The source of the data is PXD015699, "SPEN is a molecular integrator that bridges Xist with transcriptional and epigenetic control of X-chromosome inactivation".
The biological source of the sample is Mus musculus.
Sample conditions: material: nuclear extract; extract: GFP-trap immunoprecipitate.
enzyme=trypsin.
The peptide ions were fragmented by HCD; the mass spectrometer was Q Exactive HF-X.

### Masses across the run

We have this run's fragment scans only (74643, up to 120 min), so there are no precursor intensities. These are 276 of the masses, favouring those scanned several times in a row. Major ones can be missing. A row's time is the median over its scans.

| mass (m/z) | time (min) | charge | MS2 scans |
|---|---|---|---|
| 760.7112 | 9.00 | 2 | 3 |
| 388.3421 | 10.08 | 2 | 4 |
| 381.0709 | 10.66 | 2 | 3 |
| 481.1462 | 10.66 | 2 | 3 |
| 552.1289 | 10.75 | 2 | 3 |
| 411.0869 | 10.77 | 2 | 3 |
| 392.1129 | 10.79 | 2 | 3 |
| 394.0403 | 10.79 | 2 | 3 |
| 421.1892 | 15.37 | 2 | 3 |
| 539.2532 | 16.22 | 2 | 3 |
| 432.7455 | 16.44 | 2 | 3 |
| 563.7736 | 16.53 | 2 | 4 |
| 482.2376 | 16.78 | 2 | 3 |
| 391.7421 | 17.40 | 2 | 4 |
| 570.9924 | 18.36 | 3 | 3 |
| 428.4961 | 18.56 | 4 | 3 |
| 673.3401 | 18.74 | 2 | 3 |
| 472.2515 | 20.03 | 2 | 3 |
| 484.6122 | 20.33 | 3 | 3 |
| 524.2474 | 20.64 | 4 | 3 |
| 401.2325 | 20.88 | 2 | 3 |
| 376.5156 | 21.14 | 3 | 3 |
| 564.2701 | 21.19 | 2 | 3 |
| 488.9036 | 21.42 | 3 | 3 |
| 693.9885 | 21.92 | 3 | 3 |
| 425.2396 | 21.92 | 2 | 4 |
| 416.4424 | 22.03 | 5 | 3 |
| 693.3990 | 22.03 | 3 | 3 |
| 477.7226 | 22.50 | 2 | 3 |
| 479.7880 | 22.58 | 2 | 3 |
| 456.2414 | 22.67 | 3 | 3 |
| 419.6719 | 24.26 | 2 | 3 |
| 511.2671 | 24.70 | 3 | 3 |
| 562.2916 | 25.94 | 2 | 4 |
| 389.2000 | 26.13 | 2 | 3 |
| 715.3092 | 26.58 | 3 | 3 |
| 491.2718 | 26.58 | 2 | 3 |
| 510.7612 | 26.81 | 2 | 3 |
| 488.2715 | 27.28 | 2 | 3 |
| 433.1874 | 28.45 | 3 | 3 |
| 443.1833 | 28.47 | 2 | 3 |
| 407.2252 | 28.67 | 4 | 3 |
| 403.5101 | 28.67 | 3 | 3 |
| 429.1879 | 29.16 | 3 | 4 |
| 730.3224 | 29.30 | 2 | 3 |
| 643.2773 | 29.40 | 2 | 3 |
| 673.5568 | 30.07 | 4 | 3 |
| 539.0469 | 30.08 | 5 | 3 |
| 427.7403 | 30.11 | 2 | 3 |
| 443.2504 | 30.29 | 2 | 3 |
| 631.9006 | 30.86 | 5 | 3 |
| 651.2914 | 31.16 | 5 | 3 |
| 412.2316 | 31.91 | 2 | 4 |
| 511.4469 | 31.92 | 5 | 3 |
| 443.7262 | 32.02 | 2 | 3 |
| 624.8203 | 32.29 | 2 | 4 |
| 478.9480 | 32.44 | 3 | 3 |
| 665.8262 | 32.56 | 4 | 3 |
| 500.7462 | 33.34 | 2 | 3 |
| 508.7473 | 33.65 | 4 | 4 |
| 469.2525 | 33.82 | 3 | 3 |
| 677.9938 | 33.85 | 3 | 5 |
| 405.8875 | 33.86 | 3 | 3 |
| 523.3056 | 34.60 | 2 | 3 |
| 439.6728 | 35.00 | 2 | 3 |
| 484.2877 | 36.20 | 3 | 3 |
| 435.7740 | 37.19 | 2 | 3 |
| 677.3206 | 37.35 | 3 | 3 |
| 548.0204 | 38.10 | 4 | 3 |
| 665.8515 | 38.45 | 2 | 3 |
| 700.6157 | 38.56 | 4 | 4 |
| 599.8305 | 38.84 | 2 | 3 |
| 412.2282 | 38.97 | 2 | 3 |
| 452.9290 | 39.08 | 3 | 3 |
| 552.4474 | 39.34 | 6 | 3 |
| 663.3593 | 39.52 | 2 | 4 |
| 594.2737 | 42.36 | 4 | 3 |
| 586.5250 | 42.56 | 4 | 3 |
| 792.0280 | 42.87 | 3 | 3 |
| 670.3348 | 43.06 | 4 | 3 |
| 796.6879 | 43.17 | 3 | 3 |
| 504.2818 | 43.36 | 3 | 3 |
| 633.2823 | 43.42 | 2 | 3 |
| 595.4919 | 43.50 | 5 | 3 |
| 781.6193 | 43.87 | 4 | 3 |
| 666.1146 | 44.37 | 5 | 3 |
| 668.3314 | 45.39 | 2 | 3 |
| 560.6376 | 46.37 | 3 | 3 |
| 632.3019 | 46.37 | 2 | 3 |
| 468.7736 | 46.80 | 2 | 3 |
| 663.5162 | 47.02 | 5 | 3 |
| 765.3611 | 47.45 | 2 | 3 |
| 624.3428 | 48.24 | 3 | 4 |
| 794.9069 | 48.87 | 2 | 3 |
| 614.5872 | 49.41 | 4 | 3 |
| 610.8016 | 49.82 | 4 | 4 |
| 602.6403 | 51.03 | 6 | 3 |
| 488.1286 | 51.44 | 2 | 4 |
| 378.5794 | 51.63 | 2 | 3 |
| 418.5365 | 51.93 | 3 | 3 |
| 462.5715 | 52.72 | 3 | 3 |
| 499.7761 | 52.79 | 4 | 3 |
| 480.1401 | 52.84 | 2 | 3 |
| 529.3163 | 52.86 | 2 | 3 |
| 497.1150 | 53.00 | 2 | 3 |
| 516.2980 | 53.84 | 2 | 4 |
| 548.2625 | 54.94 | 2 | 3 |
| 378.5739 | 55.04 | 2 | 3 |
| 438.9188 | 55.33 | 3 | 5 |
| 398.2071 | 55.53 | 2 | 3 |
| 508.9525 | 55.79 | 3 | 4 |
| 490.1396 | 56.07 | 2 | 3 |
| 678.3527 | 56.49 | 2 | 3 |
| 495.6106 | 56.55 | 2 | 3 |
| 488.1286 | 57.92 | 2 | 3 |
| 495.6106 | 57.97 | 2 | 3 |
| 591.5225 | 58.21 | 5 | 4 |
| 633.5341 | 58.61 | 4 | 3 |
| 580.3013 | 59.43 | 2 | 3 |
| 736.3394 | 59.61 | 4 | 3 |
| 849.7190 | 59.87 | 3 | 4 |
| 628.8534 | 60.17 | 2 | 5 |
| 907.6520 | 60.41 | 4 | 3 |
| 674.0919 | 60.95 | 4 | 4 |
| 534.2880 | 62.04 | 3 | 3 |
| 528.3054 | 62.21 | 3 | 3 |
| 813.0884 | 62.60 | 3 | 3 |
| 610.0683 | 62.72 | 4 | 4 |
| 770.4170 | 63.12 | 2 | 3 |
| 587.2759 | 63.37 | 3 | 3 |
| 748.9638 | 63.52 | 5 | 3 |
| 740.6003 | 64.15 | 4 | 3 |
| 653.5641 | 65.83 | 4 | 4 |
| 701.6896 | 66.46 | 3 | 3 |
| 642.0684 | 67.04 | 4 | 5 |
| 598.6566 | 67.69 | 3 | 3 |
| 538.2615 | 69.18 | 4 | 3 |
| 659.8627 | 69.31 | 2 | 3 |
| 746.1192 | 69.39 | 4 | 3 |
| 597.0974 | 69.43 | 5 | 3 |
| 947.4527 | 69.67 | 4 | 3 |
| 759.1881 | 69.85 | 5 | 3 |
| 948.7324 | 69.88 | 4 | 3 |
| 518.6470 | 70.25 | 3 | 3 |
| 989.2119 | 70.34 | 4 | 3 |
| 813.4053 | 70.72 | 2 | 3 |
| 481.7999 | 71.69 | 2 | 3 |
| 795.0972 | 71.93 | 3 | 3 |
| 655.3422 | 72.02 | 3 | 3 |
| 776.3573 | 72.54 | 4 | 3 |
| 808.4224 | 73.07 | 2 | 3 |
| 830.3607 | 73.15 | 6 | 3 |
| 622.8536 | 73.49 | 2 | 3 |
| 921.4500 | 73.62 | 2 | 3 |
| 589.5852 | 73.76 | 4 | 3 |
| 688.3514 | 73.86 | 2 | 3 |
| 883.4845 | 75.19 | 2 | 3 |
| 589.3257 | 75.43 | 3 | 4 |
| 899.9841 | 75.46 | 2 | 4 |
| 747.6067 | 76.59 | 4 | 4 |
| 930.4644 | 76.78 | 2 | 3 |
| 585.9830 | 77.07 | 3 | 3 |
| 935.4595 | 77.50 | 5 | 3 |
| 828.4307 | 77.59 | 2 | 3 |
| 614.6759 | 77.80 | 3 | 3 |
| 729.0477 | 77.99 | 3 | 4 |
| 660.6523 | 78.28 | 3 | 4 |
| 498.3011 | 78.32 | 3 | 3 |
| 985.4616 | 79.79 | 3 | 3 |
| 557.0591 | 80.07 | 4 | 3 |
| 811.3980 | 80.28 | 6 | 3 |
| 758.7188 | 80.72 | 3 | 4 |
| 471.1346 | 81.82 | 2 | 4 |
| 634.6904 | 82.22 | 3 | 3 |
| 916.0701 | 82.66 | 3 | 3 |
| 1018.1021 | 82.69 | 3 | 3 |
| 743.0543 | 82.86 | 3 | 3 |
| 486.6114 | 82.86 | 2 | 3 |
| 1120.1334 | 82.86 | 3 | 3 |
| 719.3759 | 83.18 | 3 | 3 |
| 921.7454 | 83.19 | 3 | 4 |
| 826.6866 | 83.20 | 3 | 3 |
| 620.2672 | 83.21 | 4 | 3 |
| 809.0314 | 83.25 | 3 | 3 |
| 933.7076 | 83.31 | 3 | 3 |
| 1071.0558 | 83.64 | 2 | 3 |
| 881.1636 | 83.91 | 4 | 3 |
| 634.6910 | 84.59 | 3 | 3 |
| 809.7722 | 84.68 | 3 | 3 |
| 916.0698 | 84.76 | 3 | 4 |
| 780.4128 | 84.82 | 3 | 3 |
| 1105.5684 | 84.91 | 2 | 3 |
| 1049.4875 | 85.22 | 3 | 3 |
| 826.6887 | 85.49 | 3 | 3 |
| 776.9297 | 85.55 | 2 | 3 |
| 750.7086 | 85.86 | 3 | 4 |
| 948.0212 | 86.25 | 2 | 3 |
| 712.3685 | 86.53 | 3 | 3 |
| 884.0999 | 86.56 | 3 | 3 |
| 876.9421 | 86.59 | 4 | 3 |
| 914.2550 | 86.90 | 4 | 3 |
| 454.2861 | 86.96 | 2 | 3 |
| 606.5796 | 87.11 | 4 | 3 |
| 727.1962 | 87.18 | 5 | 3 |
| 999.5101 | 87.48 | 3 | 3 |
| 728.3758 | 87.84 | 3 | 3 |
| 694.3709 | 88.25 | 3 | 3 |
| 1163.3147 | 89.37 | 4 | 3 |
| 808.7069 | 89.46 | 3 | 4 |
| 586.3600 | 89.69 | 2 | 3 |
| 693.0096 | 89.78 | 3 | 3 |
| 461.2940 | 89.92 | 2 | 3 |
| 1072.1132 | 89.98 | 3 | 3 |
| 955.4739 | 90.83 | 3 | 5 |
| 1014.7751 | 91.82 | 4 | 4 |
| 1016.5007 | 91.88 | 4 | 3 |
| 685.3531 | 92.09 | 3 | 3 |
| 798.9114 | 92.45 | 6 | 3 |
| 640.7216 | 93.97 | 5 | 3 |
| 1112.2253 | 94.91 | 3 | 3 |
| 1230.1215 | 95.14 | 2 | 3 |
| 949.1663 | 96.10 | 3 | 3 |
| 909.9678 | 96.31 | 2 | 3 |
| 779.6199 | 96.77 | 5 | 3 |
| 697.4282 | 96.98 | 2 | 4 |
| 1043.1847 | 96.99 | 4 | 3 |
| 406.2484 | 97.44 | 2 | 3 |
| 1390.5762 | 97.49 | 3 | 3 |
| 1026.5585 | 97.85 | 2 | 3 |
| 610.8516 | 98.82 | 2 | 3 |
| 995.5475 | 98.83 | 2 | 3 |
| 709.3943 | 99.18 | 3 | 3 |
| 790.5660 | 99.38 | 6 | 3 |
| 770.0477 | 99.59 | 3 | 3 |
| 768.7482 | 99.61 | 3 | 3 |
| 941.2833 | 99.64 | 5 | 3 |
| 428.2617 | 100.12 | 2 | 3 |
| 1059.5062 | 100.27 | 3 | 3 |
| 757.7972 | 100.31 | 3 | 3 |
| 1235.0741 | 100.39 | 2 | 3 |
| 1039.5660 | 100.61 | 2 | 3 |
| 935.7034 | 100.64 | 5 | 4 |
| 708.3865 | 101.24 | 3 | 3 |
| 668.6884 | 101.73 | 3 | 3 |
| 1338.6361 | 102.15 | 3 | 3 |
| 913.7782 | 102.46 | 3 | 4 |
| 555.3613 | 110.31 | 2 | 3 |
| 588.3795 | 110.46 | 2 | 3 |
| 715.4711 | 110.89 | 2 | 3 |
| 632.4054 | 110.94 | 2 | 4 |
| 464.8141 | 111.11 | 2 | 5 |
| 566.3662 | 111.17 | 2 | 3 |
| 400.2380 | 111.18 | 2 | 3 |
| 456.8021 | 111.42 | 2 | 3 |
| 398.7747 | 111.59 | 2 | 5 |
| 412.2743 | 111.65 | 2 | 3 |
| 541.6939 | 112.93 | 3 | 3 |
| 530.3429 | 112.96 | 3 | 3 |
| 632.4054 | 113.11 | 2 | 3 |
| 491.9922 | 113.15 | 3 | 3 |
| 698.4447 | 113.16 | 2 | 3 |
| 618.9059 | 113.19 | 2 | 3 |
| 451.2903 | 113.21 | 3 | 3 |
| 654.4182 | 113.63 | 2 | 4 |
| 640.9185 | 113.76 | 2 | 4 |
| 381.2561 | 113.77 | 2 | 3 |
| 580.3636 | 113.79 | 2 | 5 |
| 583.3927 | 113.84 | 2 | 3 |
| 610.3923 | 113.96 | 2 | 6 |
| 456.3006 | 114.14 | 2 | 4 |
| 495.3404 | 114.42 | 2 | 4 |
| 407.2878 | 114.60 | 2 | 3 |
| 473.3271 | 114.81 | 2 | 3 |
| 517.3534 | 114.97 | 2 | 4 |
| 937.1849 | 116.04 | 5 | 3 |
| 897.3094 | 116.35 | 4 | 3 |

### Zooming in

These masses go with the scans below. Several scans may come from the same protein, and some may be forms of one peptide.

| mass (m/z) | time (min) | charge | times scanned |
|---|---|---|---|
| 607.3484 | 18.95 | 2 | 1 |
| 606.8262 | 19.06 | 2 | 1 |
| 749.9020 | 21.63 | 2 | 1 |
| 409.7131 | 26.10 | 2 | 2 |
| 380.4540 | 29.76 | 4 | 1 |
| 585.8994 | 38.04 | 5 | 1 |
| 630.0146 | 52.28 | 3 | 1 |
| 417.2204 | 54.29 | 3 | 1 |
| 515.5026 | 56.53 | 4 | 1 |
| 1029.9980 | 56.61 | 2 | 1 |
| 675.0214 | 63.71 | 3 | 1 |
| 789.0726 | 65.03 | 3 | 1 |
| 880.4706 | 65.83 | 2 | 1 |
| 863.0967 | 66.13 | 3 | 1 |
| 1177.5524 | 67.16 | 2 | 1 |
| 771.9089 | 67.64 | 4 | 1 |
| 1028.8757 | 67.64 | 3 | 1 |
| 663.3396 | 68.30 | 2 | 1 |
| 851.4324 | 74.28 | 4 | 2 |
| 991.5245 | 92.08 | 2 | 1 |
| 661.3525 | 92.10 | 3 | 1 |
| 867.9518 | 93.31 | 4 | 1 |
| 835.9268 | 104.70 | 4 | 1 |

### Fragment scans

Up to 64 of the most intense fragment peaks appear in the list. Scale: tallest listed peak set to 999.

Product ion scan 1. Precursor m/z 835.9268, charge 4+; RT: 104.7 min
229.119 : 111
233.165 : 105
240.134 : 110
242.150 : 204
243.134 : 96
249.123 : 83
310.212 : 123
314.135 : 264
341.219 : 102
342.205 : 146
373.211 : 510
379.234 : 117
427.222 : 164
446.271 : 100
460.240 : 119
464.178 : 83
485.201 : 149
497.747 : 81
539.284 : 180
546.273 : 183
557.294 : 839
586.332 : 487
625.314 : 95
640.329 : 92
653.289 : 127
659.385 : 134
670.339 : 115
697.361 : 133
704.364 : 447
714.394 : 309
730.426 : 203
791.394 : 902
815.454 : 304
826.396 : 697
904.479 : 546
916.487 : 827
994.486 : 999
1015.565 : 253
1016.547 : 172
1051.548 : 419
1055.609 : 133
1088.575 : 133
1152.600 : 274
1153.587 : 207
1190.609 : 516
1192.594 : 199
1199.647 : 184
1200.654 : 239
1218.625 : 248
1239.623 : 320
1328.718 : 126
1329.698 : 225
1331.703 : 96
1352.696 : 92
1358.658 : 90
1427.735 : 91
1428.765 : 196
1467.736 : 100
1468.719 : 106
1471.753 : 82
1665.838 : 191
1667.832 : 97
Peptide call: ILDPNSGEPAPVLSSPTPTDLSTFLSFPSPEK (confident)
Protein: Ran GTPase-activating protein 1 (Rangap1, P46061)
Matched peaks:
internal LD	229.119
internal TF	249.123
internal PVL	310.212
internal PTD	314.135
b_3	342.205
y_3	373.211
internal PTDL	427.222
y_4	460.240
internal PNSGE	485.201
y_5-H2O	539.284
y_5	557.294
b_6	640.329
b_7	697.361
y_6	704.364
y_7	791.394
b_8	826.396
y_8	904.479
b_10	994.486
y_9	1051.548
y_10	1152.600
b_12	1190.609
y_11	1239.623
y_12	1352.696
y_13	1467.736
y_15	1665.838

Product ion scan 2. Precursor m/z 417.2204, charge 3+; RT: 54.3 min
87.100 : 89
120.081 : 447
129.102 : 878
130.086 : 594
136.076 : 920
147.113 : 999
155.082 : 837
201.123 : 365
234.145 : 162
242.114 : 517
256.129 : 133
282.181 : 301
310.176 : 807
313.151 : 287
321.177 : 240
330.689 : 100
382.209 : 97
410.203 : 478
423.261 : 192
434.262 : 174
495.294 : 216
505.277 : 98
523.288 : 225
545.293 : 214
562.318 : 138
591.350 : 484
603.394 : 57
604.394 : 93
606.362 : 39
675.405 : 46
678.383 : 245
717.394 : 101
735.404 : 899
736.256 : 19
Peptide call: QLDSMIQLSSK (confident)
Protein: BRCA1-associated RING domain protein 1 (Bard1, O70445)
Matched peaks:
y_1-H2O	129.102
y_1-NH3	130.086
y_1	147.113
y_2	234.145
y_3	321.177
y_4	434.262
y_5-NH3	545.293
y_5	562.318
y_6	675.405

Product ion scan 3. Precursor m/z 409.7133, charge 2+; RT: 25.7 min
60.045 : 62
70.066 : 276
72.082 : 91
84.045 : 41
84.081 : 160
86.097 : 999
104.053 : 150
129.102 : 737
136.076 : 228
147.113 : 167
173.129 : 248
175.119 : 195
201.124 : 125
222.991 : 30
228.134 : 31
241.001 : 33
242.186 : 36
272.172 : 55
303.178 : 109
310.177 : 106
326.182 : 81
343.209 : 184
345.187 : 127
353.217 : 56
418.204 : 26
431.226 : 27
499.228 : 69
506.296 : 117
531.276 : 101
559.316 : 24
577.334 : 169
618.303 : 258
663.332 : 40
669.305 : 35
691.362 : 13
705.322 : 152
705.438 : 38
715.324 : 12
Peptide call: LSSGMPAR (confident)
Protein: BRCA1-associated RING domain protein 1 (Bard1, O70445)
Matched peaks:
imm(S)	60.045
imm(P)	70.066
imm(L/I)	86.097
imm(M)	104.053
a_2	173.129
y_1	175.119
b_2	201.124
y_3-NH3	326.182
y_3	343.209
y_5	531.276
y_6	618.303

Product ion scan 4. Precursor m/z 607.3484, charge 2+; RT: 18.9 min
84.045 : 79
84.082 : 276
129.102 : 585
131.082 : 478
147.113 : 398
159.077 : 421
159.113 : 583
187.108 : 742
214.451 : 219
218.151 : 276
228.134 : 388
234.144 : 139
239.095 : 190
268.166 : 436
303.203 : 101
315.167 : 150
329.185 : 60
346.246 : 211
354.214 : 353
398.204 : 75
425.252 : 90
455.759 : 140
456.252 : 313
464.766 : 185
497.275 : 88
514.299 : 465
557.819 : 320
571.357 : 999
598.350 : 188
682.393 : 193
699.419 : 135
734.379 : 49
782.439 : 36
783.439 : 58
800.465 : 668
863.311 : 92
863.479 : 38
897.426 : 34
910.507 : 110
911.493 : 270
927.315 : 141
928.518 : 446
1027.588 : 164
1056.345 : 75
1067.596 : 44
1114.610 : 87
Peptide call: VSVQTQPQKAK (confident)
Protein: BRCA1-associated RING domain protein 1 (Bard1, O70445)
Matched peaks:
imm(Q-NH3)	84.045
imm(K-NH3)	84.082
y_1-H2O	129.102
y_1	147.113
a_2	159.113
b_2	187.108
y_2	218.151
internal VQ	228.134
b_3-H2O	268.166
internal SVQ	315.167
internal VQT	329.185
y_3	346.246
internal PQK	354.214
internal PQKA	425.252
y_8-H2O++	455.759
y_8-NH3++	456.252
y_8++	464.766
b_5-H2O	497.275
y_9++	514.299
y_10++	557.819
y_5	571.357
precursor-H2O++	598.350
y_6-NH3	682.393
y_6	699.419
y_7-NH3	783.439
y_7	800.465
y_8-H2O	910.507
y_8-NH3	911.493
y_8	928.518
y_9	1027.588
b_10	1067.596

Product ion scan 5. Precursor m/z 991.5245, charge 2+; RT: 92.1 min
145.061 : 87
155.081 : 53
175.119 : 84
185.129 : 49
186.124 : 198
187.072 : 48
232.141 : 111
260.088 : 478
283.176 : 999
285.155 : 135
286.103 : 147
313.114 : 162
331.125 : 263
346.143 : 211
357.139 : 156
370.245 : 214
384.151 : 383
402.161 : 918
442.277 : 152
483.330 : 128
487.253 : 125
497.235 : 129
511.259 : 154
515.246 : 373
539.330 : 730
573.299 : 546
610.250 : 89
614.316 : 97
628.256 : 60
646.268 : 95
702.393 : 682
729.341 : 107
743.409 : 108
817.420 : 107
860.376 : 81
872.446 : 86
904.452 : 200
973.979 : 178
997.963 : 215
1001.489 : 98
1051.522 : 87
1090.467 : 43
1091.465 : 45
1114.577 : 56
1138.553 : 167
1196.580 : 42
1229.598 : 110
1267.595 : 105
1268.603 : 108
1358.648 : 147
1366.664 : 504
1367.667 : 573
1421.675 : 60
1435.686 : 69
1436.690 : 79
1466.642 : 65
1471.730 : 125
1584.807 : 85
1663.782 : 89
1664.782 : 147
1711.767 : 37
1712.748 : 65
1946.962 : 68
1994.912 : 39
Peptide call: GLGGILLEDIEEGLPNSQK (fairly confident)
Protein: General transcription factor IIE subunit 2 (Gtf2e2, Q9D902)
Matched peaks:
b_4	285.155
y_5	573.299
y_7	743.409
y_8	872.446
y_9	1001.489
y_10	1114.577
y_11	1229.598
y_12	1358.648
y_13	1471.730
y_14	1584.807
Likely interfering peptide: SGDAAIVDM[+15.9949]VPGKPM[+15.9949]CVESFSDYPPLGR (3+), giving b_2 145.061, y_1 175.119, y_2 232.141, b_3 260.088, b_4 331.125, b_5 402.161, y_4 442.277, b_6 515.246, y_5 539.330, b_7 614.316, y_6 702.393, b_8 729.341, y_7 817.420, y_8 904.452, y_9 1051.522, y_10 1138.553, y_11 1267.595, y_12 1366.664

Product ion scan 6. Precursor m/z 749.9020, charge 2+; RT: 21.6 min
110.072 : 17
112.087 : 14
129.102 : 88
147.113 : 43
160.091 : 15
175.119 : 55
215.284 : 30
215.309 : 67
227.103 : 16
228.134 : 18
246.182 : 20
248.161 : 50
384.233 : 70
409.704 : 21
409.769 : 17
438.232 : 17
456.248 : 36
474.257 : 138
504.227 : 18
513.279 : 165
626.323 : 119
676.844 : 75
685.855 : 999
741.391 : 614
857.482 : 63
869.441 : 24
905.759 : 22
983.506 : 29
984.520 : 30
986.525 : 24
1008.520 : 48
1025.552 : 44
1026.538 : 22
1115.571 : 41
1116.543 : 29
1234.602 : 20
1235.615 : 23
Peptide call: INREENLRPETK (confident)
Protein: BRCA1-associated RING domain protein 1 (Bard1, O70445)
Matched peaks:
imm(R-NH3)	112.087
y_1-H2O	129.102
y_1	147.113
internal PE	227.103
b_2	228.134
y_2	248.161
b_3	384.233
y_4-H2O	456.248
y_4	474.257
b_4	513.279
b_10++	626.323
b_11++	676.844
precursor-NH3++	741.391
y_7	857.482
b_7	869.441
y_8	986.525
b_8-NH3	1008.520
b_8	1025.552
y_9	1115.571
b_10-NH3	1234.602
b_10-NH3 isotope	1235.615

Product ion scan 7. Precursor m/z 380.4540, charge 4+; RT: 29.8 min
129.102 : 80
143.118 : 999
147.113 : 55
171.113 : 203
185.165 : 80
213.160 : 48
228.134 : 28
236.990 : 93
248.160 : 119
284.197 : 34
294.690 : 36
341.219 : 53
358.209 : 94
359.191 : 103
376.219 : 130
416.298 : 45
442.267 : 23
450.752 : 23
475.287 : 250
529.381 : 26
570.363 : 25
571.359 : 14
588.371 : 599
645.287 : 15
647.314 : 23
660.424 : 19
Peptide call: NKTAGEEEMIKIR (fairly confident)
Protein: Protein FRG1 (Frg1, P97376)
Matched peaks:
y_3	416.298
y_7-H2O++	450.752
y_4	529.381
y_5	660.424
Likely interfering peptide: GILVQTK (2+), giving y_1 147.113, b_2 171.113, y_2 248.160, b_3 284.197, y_3 376.219, y_4 475.287, y_5 588.371

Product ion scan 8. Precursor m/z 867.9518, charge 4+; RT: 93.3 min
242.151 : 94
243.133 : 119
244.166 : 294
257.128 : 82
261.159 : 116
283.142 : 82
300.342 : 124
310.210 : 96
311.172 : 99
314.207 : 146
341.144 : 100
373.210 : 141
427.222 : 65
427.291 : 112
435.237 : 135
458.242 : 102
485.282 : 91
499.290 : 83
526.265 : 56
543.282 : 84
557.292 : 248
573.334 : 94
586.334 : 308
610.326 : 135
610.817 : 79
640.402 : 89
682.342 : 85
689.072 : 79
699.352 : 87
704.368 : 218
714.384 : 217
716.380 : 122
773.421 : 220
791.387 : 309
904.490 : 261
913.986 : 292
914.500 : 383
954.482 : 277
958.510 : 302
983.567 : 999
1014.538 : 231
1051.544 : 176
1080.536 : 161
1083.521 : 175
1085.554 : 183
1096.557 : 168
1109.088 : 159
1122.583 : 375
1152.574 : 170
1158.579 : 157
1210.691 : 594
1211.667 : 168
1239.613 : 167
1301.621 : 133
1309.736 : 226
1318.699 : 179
Relative to scan 1, this peptide measures about 128.10 Da heavier. The peaks in common include scan 1's y_3, y_5, y_6, y_7, y_8, y_10 and y_11. Moved by the same mass: that scan's b_8 to 954.482 (b_9 here), b_10 to 1122.583 (b_11 here), b_12 to 1318.699 (b_13 here).
Peptide call: KILDPNSGEPAPVLSSPTPTDLSTFLSFPSPEK (fairly confident)
Protein: Ran GTPase-activating protein 1 (Rangap1, P46061)
Matched peaks:
internal PVL	310.210
y_3	373.210
b_10++	526.265
y_5	557.292
b_12++	610.326
y_6	704.368
y_7	791.387
y_8	904.490
b_9	954.482
b_10	1051.544
b_11	1122.583
y_10	1152.574
y_11	1239.613
b_13	1318.699

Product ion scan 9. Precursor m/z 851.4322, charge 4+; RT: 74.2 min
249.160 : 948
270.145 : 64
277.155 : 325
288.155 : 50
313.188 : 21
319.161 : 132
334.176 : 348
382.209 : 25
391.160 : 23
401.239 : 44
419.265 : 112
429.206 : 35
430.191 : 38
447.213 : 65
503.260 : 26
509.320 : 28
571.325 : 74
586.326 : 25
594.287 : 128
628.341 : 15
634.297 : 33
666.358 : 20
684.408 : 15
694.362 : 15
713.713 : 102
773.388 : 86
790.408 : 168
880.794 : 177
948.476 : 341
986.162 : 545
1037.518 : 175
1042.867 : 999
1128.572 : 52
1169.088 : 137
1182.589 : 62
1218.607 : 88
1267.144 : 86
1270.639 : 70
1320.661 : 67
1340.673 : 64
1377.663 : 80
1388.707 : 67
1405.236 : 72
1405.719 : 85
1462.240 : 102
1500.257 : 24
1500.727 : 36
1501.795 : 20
Peptide call: YLGINSDGLVVGRSDAIGPREQWEPVFQDGK (tentative)
Protein: Protein FRG1 (Frg1, P97376), if the peptide is right
Matched peaks:
a_2	249.160
b_2	277.155
y_3	319.161
b_3	334.176
internal FQD	391.160
y_4-H2O	429.206
y_4-NH3	430.191
y_4	447.213
y_5	594.287
y_7-NH3	773.388
y_7	790.408
y_24+++	880.794
b_27+++	986.162
y_29+++	1042.867
y_24++	1320.661
b_26++	1405.236
y_12-H2O	1500.727

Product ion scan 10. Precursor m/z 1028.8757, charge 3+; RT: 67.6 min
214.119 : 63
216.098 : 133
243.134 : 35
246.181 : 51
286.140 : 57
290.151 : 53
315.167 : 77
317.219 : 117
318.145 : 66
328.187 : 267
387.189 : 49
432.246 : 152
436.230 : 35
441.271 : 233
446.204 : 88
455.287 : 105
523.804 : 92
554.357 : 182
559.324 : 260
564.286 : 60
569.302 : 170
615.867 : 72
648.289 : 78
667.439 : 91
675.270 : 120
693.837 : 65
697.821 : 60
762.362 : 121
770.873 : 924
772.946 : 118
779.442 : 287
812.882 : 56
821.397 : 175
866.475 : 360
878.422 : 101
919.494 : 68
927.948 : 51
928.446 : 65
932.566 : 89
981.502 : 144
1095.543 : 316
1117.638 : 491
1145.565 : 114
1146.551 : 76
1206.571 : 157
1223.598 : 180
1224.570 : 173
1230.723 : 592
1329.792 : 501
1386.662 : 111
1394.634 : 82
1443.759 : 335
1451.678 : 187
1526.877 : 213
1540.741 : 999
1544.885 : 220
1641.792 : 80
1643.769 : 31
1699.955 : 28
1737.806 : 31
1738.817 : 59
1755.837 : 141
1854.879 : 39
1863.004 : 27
Peptide call: VVELLLQHNALVNTPGYQNDSPLHDAVK (confident)
Protein: BRCA1-associated RING domain protein 1 (Bard1, O70445)
Matched peaks:
internal VN	214.119
internal NT	216.098
internal EL	243.134
y_2	246.181
internal DAV	286.140
internal VNT	315.167
y_3	317.219
internal PGY	318.145
b_3	328.187
y_4	432.246
internal HNAL	436.230
b_4	441.271
internal PGYQ	446.204
internal VELL	455.287
b_9++	523.804
b_5	554.357
b_10++	559.324
y_5	569.302
b_11++	615.867
b_6	667.439
internal PGYQND	675.270
y_12++	693.837
y_14-NH3++	762.362
y_14++	770.873
b_14++	772.946
y_7	779.442
y_15-NH3++	812.882
y_15++	821.397
y_8	866.475
y_16++	878.422
y_17++	927.948
y_17++ isotope	928.446
b_8	932.566
y_9	981.502
y_10	1095.543
b_10	1117.638
y_21++	1145.565
y_11-NH3	1206.571
y_11	1223.598
b_11	1230.723
b_12	1329.792
y_12	1386.662
b_14-H2O	1526.877
y_14	1540.741
b_14	1544.885
y_15	1641.792
y_16-H2O	1737.806
y_16-NH3	1738.817
y_16	1755.837

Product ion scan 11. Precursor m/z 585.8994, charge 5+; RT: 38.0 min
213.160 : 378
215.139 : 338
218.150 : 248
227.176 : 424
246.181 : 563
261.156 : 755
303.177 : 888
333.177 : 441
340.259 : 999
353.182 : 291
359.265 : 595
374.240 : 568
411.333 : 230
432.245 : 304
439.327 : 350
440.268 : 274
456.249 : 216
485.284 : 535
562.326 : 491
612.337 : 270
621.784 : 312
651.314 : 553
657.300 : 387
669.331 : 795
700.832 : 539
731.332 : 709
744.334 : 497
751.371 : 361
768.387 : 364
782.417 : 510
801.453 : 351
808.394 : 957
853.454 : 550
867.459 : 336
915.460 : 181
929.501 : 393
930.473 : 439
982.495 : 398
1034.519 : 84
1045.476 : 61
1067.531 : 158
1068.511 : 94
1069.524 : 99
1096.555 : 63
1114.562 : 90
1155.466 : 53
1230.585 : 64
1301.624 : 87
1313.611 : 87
Peptide call: KPKPDSDVTQTINTVAYHAKPESDQR (fairly confident)
Protein: BRCA1-associated RING domain protein 1 (Bard1, O70445)
Matched peaks:
y_2	303.177
y_11++	651.314
y_6	731.332
y_13++	751.371
b_7	768.387
y_14++	808.394
b_8	867.459
y_16++	915.460
y_8	930.473
y_9	1067.531
b_10	1096.555
y_10	1230.585
y_11	1301.624

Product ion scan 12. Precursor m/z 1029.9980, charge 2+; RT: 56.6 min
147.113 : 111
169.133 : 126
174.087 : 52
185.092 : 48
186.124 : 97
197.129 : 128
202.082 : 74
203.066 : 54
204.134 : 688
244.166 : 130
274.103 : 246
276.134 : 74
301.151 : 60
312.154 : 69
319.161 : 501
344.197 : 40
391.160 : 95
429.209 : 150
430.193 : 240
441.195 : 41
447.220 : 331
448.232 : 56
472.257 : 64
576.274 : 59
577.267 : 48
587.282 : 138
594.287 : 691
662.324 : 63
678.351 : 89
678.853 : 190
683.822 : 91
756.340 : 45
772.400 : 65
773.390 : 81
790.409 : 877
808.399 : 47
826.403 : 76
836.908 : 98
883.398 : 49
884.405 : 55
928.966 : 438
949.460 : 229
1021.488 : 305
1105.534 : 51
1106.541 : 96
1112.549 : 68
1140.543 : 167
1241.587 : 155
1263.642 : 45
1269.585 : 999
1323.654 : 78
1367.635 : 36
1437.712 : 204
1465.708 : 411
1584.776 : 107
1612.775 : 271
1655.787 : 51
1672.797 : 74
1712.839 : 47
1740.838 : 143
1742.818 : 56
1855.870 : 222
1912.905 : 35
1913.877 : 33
Peptide call: SDAIGPREQWEPVFQDGK (confident)
Protein: Protein FRG1 (Frg1, P97376)
Matched peaks:
y_1	147.113
internal PV-CO	169.133
y_2-H2O	186.124
internal PV	197.129
b_2	203.066
y_2	204.134
b_3	274.103
internal FQ	276.134
y_3-H2O	301.151
y_3	319.161
internal PVF	344.197
internal FQD	391.160
y_4-H2O	429.209
y_4-NH3	430.193
y_4	447.220
internal PVFQ	472.257
y_5-H2O	576.274
y_5-NH3	577.267
internal PVFQD	587.282
y_5	594.287
b_12++	683.822
y_7-H2O	772.400
y_7-NH3	773.390
y_7	790.409
y_13++	808.399
b_8	826.403
y_14++	836.908
y_16++	928.966
precursor-NH3++	1021.488
y_9	1105.534
a_10	1112.549
b_10	1140.543
a_11	1241.587
b_11	1269.585
a_13	1437.712
b_13	1465.708
a_14	1584.776
b_14	1612.775
y_14-NH3	1655.787
y_14	1672.797
a_15	1712.839
b_15	1740.838
b_16	1855.870

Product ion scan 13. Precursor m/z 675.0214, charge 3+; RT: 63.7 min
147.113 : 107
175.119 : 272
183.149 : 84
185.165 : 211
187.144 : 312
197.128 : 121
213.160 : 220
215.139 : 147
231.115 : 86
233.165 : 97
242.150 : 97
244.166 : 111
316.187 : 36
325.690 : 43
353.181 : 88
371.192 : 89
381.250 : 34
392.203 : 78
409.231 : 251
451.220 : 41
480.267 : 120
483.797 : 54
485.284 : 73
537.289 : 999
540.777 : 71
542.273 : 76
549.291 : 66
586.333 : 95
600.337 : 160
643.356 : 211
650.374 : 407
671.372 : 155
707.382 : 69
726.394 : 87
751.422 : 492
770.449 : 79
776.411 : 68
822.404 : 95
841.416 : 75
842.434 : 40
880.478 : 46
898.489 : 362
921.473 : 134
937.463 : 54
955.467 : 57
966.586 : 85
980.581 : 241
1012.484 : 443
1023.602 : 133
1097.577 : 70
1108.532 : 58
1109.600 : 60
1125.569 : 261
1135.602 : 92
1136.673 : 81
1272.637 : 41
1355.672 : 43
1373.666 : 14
Peptide call: GAYIHALDNGLFTLGAPHR (confident)
Protein: Protein FRG1 (Frg1, P97376)
Matched peaks:
y_1	175.119
internal TL-CO	187.144
internal TL-H2O	197.128
internal TL	215.139
y_6++	325.690
y_3-NH3	392.203
y_3	409.231
y_4	480.267
y_5	537.289
b_5	542.273
y_6	650.374
b_7	726.394
y_7	751.422
b_8	841.416
y_8-H2O	880.478
y_8	898.489
b_9	955.467
b_10	1012.484
a_11	1097.577
b_11	1125.569
b_12	1272.637
b_13-H2O	1355.672
Likely interfering peptide: QLEPLVAPLADGK (2+), giving y_1 147.113, b_2 242.150, b_3 371.192, y_6 600.337, y_7 671.372, y_10 980.581

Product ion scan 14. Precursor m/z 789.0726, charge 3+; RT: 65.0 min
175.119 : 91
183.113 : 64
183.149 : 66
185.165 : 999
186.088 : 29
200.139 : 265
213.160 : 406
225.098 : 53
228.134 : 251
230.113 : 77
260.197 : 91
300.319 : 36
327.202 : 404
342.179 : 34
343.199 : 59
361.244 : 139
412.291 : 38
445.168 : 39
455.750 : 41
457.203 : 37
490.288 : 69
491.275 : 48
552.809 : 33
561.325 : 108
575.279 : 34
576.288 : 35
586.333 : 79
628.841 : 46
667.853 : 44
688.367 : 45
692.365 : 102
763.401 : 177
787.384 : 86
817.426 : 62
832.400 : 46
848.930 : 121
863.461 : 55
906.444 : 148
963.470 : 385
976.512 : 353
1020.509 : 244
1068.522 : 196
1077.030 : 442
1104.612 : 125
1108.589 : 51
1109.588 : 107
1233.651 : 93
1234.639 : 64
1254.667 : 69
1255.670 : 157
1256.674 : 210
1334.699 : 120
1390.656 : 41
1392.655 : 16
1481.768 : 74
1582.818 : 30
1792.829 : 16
Peptide call: VINLNDNTFTEKGGVAMAETLK (confident)
Protein: Ran GTPase-activating protein 1 (Rangap1, P46061)
Matched peaks:
a_2	185.165
internal IN-CO	200.139
b_2	213.160
internal IN	228.134
y_2	260.197
b_3	327.202
internal NLN	342.179
y_3	361.244
internal NDNT	445.168
internal NLND	457.203
y_4	490.288
y_11++	552.809
y_5	561.325
y_13++	667.853
y_6	692.365
y_7	763.401
y_16++	848.930
y_17++	906.444
y_18++	963.470
y_10	976.512
y_20-NH3++	1068.522
y_20++	1077.030
y_11	1104.612
y_12	1233.651
y_13	1334.699
y_14	1481.768
y_15	1582.818

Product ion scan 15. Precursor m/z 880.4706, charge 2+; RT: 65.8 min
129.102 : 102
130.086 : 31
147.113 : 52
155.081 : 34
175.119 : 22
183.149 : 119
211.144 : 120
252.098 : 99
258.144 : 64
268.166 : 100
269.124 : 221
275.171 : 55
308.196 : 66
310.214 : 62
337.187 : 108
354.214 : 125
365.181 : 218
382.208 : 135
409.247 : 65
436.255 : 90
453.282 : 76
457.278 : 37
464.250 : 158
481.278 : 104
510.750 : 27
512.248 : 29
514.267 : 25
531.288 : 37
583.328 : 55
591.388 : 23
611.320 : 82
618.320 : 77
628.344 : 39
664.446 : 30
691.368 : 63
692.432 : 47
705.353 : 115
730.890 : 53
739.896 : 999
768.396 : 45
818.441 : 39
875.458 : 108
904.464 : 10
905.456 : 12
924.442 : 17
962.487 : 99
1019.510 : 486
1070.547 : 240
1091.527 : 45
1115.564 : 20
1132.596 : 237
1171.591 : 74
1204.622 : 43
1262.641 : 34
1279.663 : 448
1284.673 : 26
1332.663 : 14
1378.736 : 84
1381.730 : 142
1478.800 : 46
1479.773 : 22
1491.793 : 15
Peptide call: NGPLVFIGSGLSSQQQK (confident)
Protein: BRCA1-associated RING domain protein 1 (Bard1, O70445)
Matched peaks:
y_1-H2O	129.102
y_1-NH3	130.086
y_1	147.113
internal GP	155.081
internal PL-CO	183.149
internal PL	211.144
b_3-NH3	252.098
y_2-NH3	258.144
internal GPL	268.166
b_3	269.124
y_2	275.171
internal PLV	310.214
a_4	354.214
b_4-NH3	365.181
b_4	382.208
a_5	453.282
internal PLVF	457.278
b_5-NH3	464.250
b_5	481.278
y_4-NH3	514.267
y_4	531.288
b_6-NH3	611.320
y_5	618.320
b_6	628.344
y_6	705.353
y_7	818.441
y_8	875.458
y_9	962.487
y_10	1019.510
y_11-NH3	1115.564
y_11	1132.596
y_12-NH3	1262.641
y_12	1279.663
y_13	1378.736

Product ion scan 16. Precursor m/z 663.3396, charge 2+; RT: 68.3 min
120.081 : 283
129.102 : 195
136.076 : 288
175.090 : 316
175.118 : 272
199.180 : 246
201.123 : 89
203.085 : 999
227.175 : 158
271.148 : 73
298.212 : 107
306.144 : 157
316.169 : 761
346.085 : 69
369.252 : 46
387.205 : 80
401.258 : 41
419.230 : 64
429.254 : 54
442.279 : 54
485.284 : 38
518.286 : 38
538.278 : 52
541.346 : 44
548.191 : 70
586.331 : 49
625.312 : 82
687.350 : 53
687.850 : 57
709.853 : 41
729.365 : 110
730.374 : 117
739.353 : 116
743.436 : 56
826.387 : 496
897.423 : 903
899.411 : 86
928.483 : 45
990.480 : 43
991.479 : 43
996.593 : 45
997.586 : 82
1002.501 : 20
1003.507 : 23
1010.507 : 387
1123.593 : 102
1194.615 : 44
Peptide call: MALLASNSCFIR (confident)
Protein: Protein FRG1 (Frg1, P97376)
Matched peaks:
imm(F)	120.081
a_2	175.090
y_1	175.118
internal LL-CO	199.180
b_2	203.085
internal LL	227.175
internal ALL	298.212
b_3	316.169
internal ALLA	369.252
a_4	401.258
b_4	429.254
y_4	538.278
y_5	625.312
y_6	739.353
y_7	826.387
y_8	897.423
y_9	1010.507
y_10	1123.593

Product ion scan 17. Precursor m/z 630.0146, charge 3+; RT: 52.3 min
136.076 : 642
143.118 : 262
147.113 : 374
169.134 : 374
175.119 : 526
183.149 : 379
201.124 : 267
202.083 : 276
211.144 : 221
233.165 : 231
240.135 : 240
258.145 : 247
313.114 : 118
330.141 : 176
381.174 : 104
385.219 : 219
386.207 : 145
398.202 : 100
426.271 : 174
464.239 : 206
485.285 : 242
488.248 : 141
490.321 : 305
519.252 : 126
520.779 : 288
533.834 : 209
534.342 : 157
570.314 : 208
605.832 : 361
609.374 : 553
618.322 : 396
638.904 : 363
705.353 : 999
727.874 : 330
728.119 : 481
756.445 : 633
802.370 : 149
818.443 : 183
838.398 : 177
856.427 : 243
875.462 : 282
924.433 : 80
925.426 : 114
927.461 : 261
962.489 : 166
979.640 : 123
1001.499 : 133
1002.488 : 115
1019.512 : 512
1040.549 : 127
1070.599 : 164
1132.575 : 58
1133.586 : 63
Against scan 15, the neutral mass is about 128.10 Da heavier. The peaks in common include scan 15's y_1, y_5, y_6, y_7, y_8, y_9 and y_10. Moved by the same mass: scan 15's b_5 to 609.374 (b_6 here), b_6 to 756.445 (b_7 here).
Peptide call: KNGPLVFIGSGLSSQQQK (confident)
Protein: BRCA1-associated RING domain protein 1 (Bard1, O70445)
Matched peaks:
y_1	147.113
internal GSG	202.083
y_2-NH3	258.145
y_3-H2O	385.219
y_3-NH3	386.207
b_6	609.374
y_5	618.322
y_6	705.353
b_7	756.445
y_7	818.443
y_8	875.462
y_9	962.489
y_10-H2O	1001.499
y_10-NH3	1002.488
y_10	1019.512
b_11	1070.599

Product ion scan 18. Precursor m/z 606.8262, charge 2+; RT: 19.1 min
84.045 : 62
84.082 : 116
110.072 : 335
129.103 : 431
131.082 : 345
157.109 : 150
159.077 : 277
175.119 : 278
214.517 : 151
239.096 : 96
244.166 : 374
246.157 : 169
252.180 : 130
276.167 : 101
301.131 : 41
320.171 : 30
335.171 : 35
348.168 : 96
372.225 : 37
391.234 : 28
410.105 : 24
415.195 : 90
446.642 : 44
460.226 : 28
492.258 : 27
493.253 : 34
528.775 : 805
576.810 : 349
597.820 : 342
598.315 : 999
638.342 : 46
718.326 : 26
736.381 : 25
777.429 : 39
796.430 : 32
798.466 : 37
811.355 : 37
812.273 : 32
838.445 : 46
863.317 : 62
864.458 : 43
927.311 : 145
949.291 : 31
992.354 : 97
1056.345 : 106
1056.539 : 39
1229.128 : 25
Peptide call: REEIPGREAR (confident)
Protein: Gamma-taxilin (Txlng, Q8BHN1)
Matched peaks:
imm(E-H2O)	84.045
y_1-H2O	157.109
y_1	175.119
y_2	246.157
b_3	415.195
y_9++	528.775
precursor-H2O++	597.820
precursor-NH3++	598.315
y_7	798.466
b_7	838.445
y_9	1056.539

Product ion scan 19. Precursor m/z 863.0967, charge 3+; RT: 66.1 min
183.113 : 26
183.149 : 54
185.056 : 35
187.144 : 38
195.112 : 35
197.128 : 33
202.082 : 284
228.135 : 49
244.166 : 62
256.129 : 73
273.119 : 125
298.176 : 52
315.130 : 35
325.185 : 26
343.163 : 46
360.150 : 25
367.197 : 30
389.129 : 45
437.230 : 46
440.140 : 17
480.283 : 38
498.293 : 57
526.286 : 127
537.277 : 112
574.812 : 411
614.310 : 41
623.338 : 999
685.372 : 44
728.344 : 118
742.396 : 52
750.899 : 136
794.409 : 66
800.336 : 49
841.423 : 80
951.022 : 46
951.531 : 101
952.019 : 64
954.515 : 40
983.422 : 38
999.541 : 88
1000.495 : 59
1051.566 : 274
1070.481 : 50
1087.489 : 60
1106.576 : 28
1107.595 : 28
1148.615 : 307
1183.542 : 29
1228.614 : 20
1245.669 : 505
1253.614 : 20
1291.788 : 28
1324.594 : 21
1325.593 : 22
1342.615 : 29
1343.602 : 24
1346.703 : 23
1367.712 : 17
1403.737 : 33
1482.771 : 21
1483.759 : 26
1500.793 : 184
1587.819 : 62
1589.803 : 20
Peptide call: SNASDDPLSLSPGTPPPLLNNSTHR (confident)
Protein: BRCA1-associated RING domain protein 1 (Bard1, O70445)
Matched peaks:
b_2-NH3	185.056
internal PP	195.112
b_2	202.082
internal LN	228.135
internal PGT	256.129
b_3	273.119
internal PLS	298.176
internal SPGT	343.163
b_4	360.150
internal ASDD	389.129
internal PLSLS	498.293
y_9++	526.286
y_10++	574.812
y_11++	623.338
y_6	728.344
y_14++	750.899
y_15++	794.409
b_8	800.336
y_7	841.423
y_18++	951.022
y_18++ isotope	951.531
y_8	954.515
b_10-NH3	983.422
y_19++	999.541
y_9	1051.566
b_11	1087.489
y_10	1148.615
y_11	1245.669
b_14-H2O	1324.594
b_14-NH3	1325.593
b_14	1342.615
y_12	1346.703
y_13	1403.737
y_14-H2O	1482.771
y_14-NH3	1483.759
y_14	1500.793
y_15	1587.819

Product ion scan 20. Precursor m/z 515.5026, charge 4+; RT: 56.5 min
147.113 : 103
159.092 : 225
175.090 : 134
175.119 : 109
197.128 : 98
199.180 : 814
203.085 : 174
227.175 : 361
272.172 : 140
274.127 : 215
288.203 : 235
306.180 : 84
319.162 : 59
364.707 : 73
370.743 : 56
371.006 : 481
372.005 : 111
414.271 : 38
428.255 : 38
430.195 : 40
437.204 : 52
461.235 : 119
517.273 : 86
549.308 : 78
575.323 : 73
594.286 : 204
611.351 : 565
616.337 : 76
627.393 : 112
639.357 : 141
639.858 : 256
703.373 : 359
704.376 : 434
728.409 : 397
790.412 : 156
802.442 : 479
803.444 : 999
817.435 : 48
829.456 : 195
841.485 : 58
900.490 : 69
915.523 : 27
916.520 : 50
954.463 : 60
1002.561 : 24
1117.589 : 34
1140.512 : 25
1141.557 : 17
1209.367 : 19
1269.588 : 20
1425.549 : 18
Same neutral mass as scan 12, in a different charge state and at about the same time. Shared peaks include scan 12's b_11, y_1, y_3, y_5 and y_7.
Peptide call: SDAIGPREQWEPVFQDGK (fairly confident)
Protein: Protein FRG1 (Frg1, P97376)
Matched peaks:
y_1	147.113
imm(W)	159.092
y_3	319.162
y_4-NH3	430.195
y_5	594.286
y_7	790.412
b_9	954.463
b_11	1269.588
Likely interfering peptide: LIVSVNDLR (2+), giving y_1 175.119, b_2 227.175, y_2 288.203, y_4 517.273, y_6 703.373, y_7 802.442, y_8 915.523

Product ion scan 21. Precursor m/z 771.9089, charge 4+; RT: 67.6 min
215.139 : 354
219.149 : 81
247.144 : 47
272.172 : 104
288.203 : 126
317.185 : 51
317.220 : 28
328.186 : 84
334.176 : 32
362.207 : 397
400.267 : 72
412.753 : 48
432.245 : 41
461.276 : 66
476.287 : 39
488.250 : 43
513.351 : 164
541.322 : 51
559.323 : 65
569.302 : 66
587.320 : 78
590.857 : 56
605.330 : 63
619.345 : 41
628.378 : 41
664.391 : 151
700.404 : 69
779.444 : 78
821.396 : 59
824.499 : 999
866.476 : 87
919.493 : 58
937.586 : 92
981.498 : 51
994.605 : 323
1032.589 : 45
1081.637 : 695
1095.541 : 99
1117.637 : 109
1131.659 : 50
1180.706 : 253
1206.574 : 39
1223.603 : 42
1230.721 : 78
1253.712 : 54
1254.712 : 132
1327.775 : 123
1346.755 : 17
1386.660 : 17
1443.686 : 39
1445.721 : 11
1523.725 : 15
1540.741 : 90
Same neutral mass as scan 10, at another charge and at about the same time. Shared peaks include that scan's y_7, y_8, y_9, y_10, y_11, y_12, y_14 and y_15++.
Peptide call: VVELLLQHNALVNTPGYQNDSPLHDAVK (confident)
Protein: BRCA1-associated RING domain protein 1 (Bard1, O70445)
Matched peaks:
y_3	317.220
b_3	328.186
y_4	432.245
b_10++	559.323
y_5	569.302
y_7	779.444
y_15++	821.396
y_8	866.476
y_9	981.498
y_10	1095.541
b_10	1117.637
y_11-NH3	1206.574
y_11	1223.603
b_11	1230.721
y_12	1386.660
y_13	1443.686
y_14-NH3	1523.725
y_14	1540.741
Likely interfering peptide: TLFVSGLPVDIKPR (2+), giving b_2 215.139, y_2 272.172, b_3 362.207, y_3 400.267, b_4 461.276, y_4 513.351, b_6 605.330, y_5 628.378, y_7 824.499, y_8 937.586, y_9 994.605, y_10 1081.637, y_11 1180.706, y_12 1327.775

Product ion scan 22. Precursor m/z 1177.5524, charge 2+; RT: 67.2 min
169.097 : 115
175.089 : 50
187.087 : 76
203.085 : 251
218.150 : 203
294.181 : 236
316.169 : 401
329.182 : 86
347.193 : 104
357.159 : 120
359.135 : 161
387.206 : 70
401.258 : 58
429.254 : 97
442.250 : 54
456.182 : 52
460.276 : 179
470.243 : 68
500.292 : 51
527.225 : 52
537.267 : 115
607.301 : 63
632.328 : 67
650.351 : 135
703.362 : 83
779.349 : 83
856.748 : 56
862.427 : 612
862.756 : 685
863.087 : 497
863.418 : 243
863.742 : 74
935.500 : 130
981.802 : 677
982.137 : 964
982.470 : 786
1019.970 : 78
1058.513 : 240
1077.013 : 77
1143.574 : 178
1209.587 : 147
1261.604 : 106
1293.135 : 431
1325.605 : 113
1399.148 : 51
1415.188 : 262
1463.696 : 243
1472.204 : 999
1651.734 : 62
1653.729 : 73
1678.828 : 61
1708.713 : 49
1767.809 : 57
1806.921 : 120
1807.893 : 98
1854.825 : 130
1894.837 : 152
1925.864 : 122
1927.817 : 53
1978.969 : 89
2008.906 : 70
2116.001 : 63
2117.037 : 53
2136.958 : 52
Peptide call: M[+15.9949]ALLASNSCFIRCNE[-18.0106]AGDIEAK (doubtful); alternatively M[+15.9949]ALLASNS[-18.0106]CFIRCNEAGDIEAK (doubtful); alternatively M[+15.9949]ALLAS[-18.0106]NSCFIRCNEAGDIEAK (doubtful)
Protein: Protein FRG1 (Frg1, P97376), if the peptide is right
Matched peaks for the leading candidate:
y_2	218.150
y_3-H2O	329.182
y_3	347.193
y_4	460.276
y_6	632.328
y_7	703.362
b_15	1651.734
b_18	1894.837
b_20	2136.958

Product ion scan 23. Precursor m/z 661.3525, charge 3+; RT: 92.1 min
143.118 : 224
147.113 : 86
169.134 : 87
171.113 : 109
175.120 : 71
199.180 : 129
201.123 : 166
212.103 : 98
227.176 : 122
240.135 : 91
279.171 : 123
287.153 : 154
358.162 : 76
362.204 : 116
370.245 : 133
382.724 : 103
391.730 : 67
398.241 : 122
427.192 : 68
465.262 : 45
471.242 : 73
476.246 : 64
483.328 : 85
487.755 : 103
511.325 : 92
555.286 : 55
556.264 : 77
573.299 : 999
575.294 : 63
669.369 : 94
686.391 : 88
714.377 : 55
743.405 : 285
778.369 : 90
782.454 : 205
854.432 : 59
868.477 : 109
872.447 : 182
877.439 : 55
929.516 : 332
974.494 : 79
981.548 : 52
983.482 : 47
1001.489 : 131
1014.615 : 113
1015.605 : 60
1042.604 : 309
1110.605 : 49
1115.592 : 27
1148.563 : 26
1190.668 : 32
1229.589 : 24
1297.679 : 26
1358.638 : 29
The same neutral mass as scan 5, in a different charge state and at about the same time. Shared peaks include that scan's y_5, y_7, y_8, y_9 and y_12.
Peptide call: GLGGILLEDIEEGLPNSQK (confident)
Protein: General transcription factor IIE subunit 2 (Gtf2e2, Q9D902)
Matched peaks:
a_2	143.118
y_1	147.113
b_2	171.113
internal IL-CO	199.180
internal PN	212.103
internal IL	227.176
y_5++	287.153
internal LED	358.162
y_3	362.204
a_5	370.245
b_5	398.241
internal PNSQ	427.192
internal LLED	471.242
y_4	476.246
a_6	483.328
b_6	511.325
y_5-H2O	555.286
y_5	573.299
y_7	743.405
y_8-H2O	854.432
b_9	868.477
y_8	872.447
y_9-H2O	983.482
y_9	1001.489
b_11	1110.605
y_12	1358.638

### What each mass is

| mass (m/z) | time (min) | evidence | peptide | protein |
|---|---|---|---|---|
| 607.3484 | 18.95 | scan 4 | VSVQTQPQKAK | Bard1 |
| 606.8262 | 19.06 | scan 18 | REEIPGREAR | Txlng |
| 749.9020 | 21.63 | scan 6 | INREENLRPETK | Bard1 |
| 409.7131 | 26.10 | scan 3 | LSSGMPAR | Bard1 |
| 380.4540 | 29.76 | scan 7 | NKTAGEEEMIKIR | Frg1 |
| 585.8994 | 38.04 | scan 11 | KPKPDSDVTQTINTVAYHAKPESDQR | Bard1 |
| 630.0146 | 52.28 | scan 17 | KNGPLVFIGSGLSSQQQK | Bard1 |
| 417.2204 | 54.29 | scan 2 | QLDSMIQLSSK | Bard1 |
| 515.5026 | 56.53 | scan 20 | SDAIGPREQWEPVFQDGK | Frg1 |
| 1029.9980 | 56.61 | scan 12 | SDAIGPREQWEPVFQDGK | Frg1 |
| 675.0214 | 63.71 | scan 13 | GAYIHALDNGLFTLGAPHR | Frg1 |
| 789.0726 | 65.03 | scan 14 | VINLNDNTFTEKGGVAMAETLK | Rangap1 |
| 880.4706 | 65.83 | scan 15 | NGPLVFIGSGLSSQQQK | Bard1 |
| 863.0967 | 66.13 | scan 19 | SNASDDPLSLSPGTPPPLLNNSTHR | Bard1 |
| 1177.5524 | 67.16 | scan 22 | M[+15.9949]ALLASNSCFIRCNE[-18.0106]AGDIEAK (only a guess) | Frg1, if the peptide is right |
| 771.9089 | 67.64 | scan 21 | VVELLLQHNALVNTPGYQNDSPLHDAVK | Bard1 |
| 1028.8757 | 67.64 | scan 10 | VVELLLQHNALVNTPGYQNDSPLHDAVK | Bard1 |
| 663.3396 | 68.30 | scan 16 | MALLASNSCFIR | Frg1 |
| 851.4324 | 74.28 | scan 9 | YLGINSDGLVVGRSDAIGPREQWEPVFQDGK (uncertain) | Frg1, if the peptide is right |
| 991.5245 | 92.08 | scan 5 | GLGGILLEDIEEGLPNSQK | Gtf2e2 |
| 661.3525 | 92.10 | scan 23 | GLGGILLEDIEEGLPNSQK | Gtf2e2 |
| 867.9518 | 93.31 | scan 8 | KILDPNSGEPAPVLSSPTPTDLSTFLSFPSPEK | Rangap1 |
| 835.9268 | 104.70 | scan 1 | ILDPNSGEPAPVLSSPTPTDLSTFLSFPSPEK | Rangap1 |

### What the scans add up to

- Scans 1, 8 and 14: 3 peptides of Ran GTPase-activating protein 1 (Rangap1, P46061). These scans cover residues 240-261 and 415-447 of its 589 residues.
- Scans 2, 3, 4, 6, 10, 11, 15, 17, 19 and 21: 9 peptides of BRCA1-associated RING domain protein 1 (Bard1, O70445). These scans cover residues 94-104, 153-163, 207-218, 368-392, 403-410, 464-491, 554-571 and 694-719 of its 765 residues.
- Scans 7, 12, 13, 16 and 20: 4 peptides of Protein FRG1 (Frg1, P97376). These scans cover residues 67-85, 129-158 and 169-181 of its 258 residues. Scans 9 and 22 may belong here too.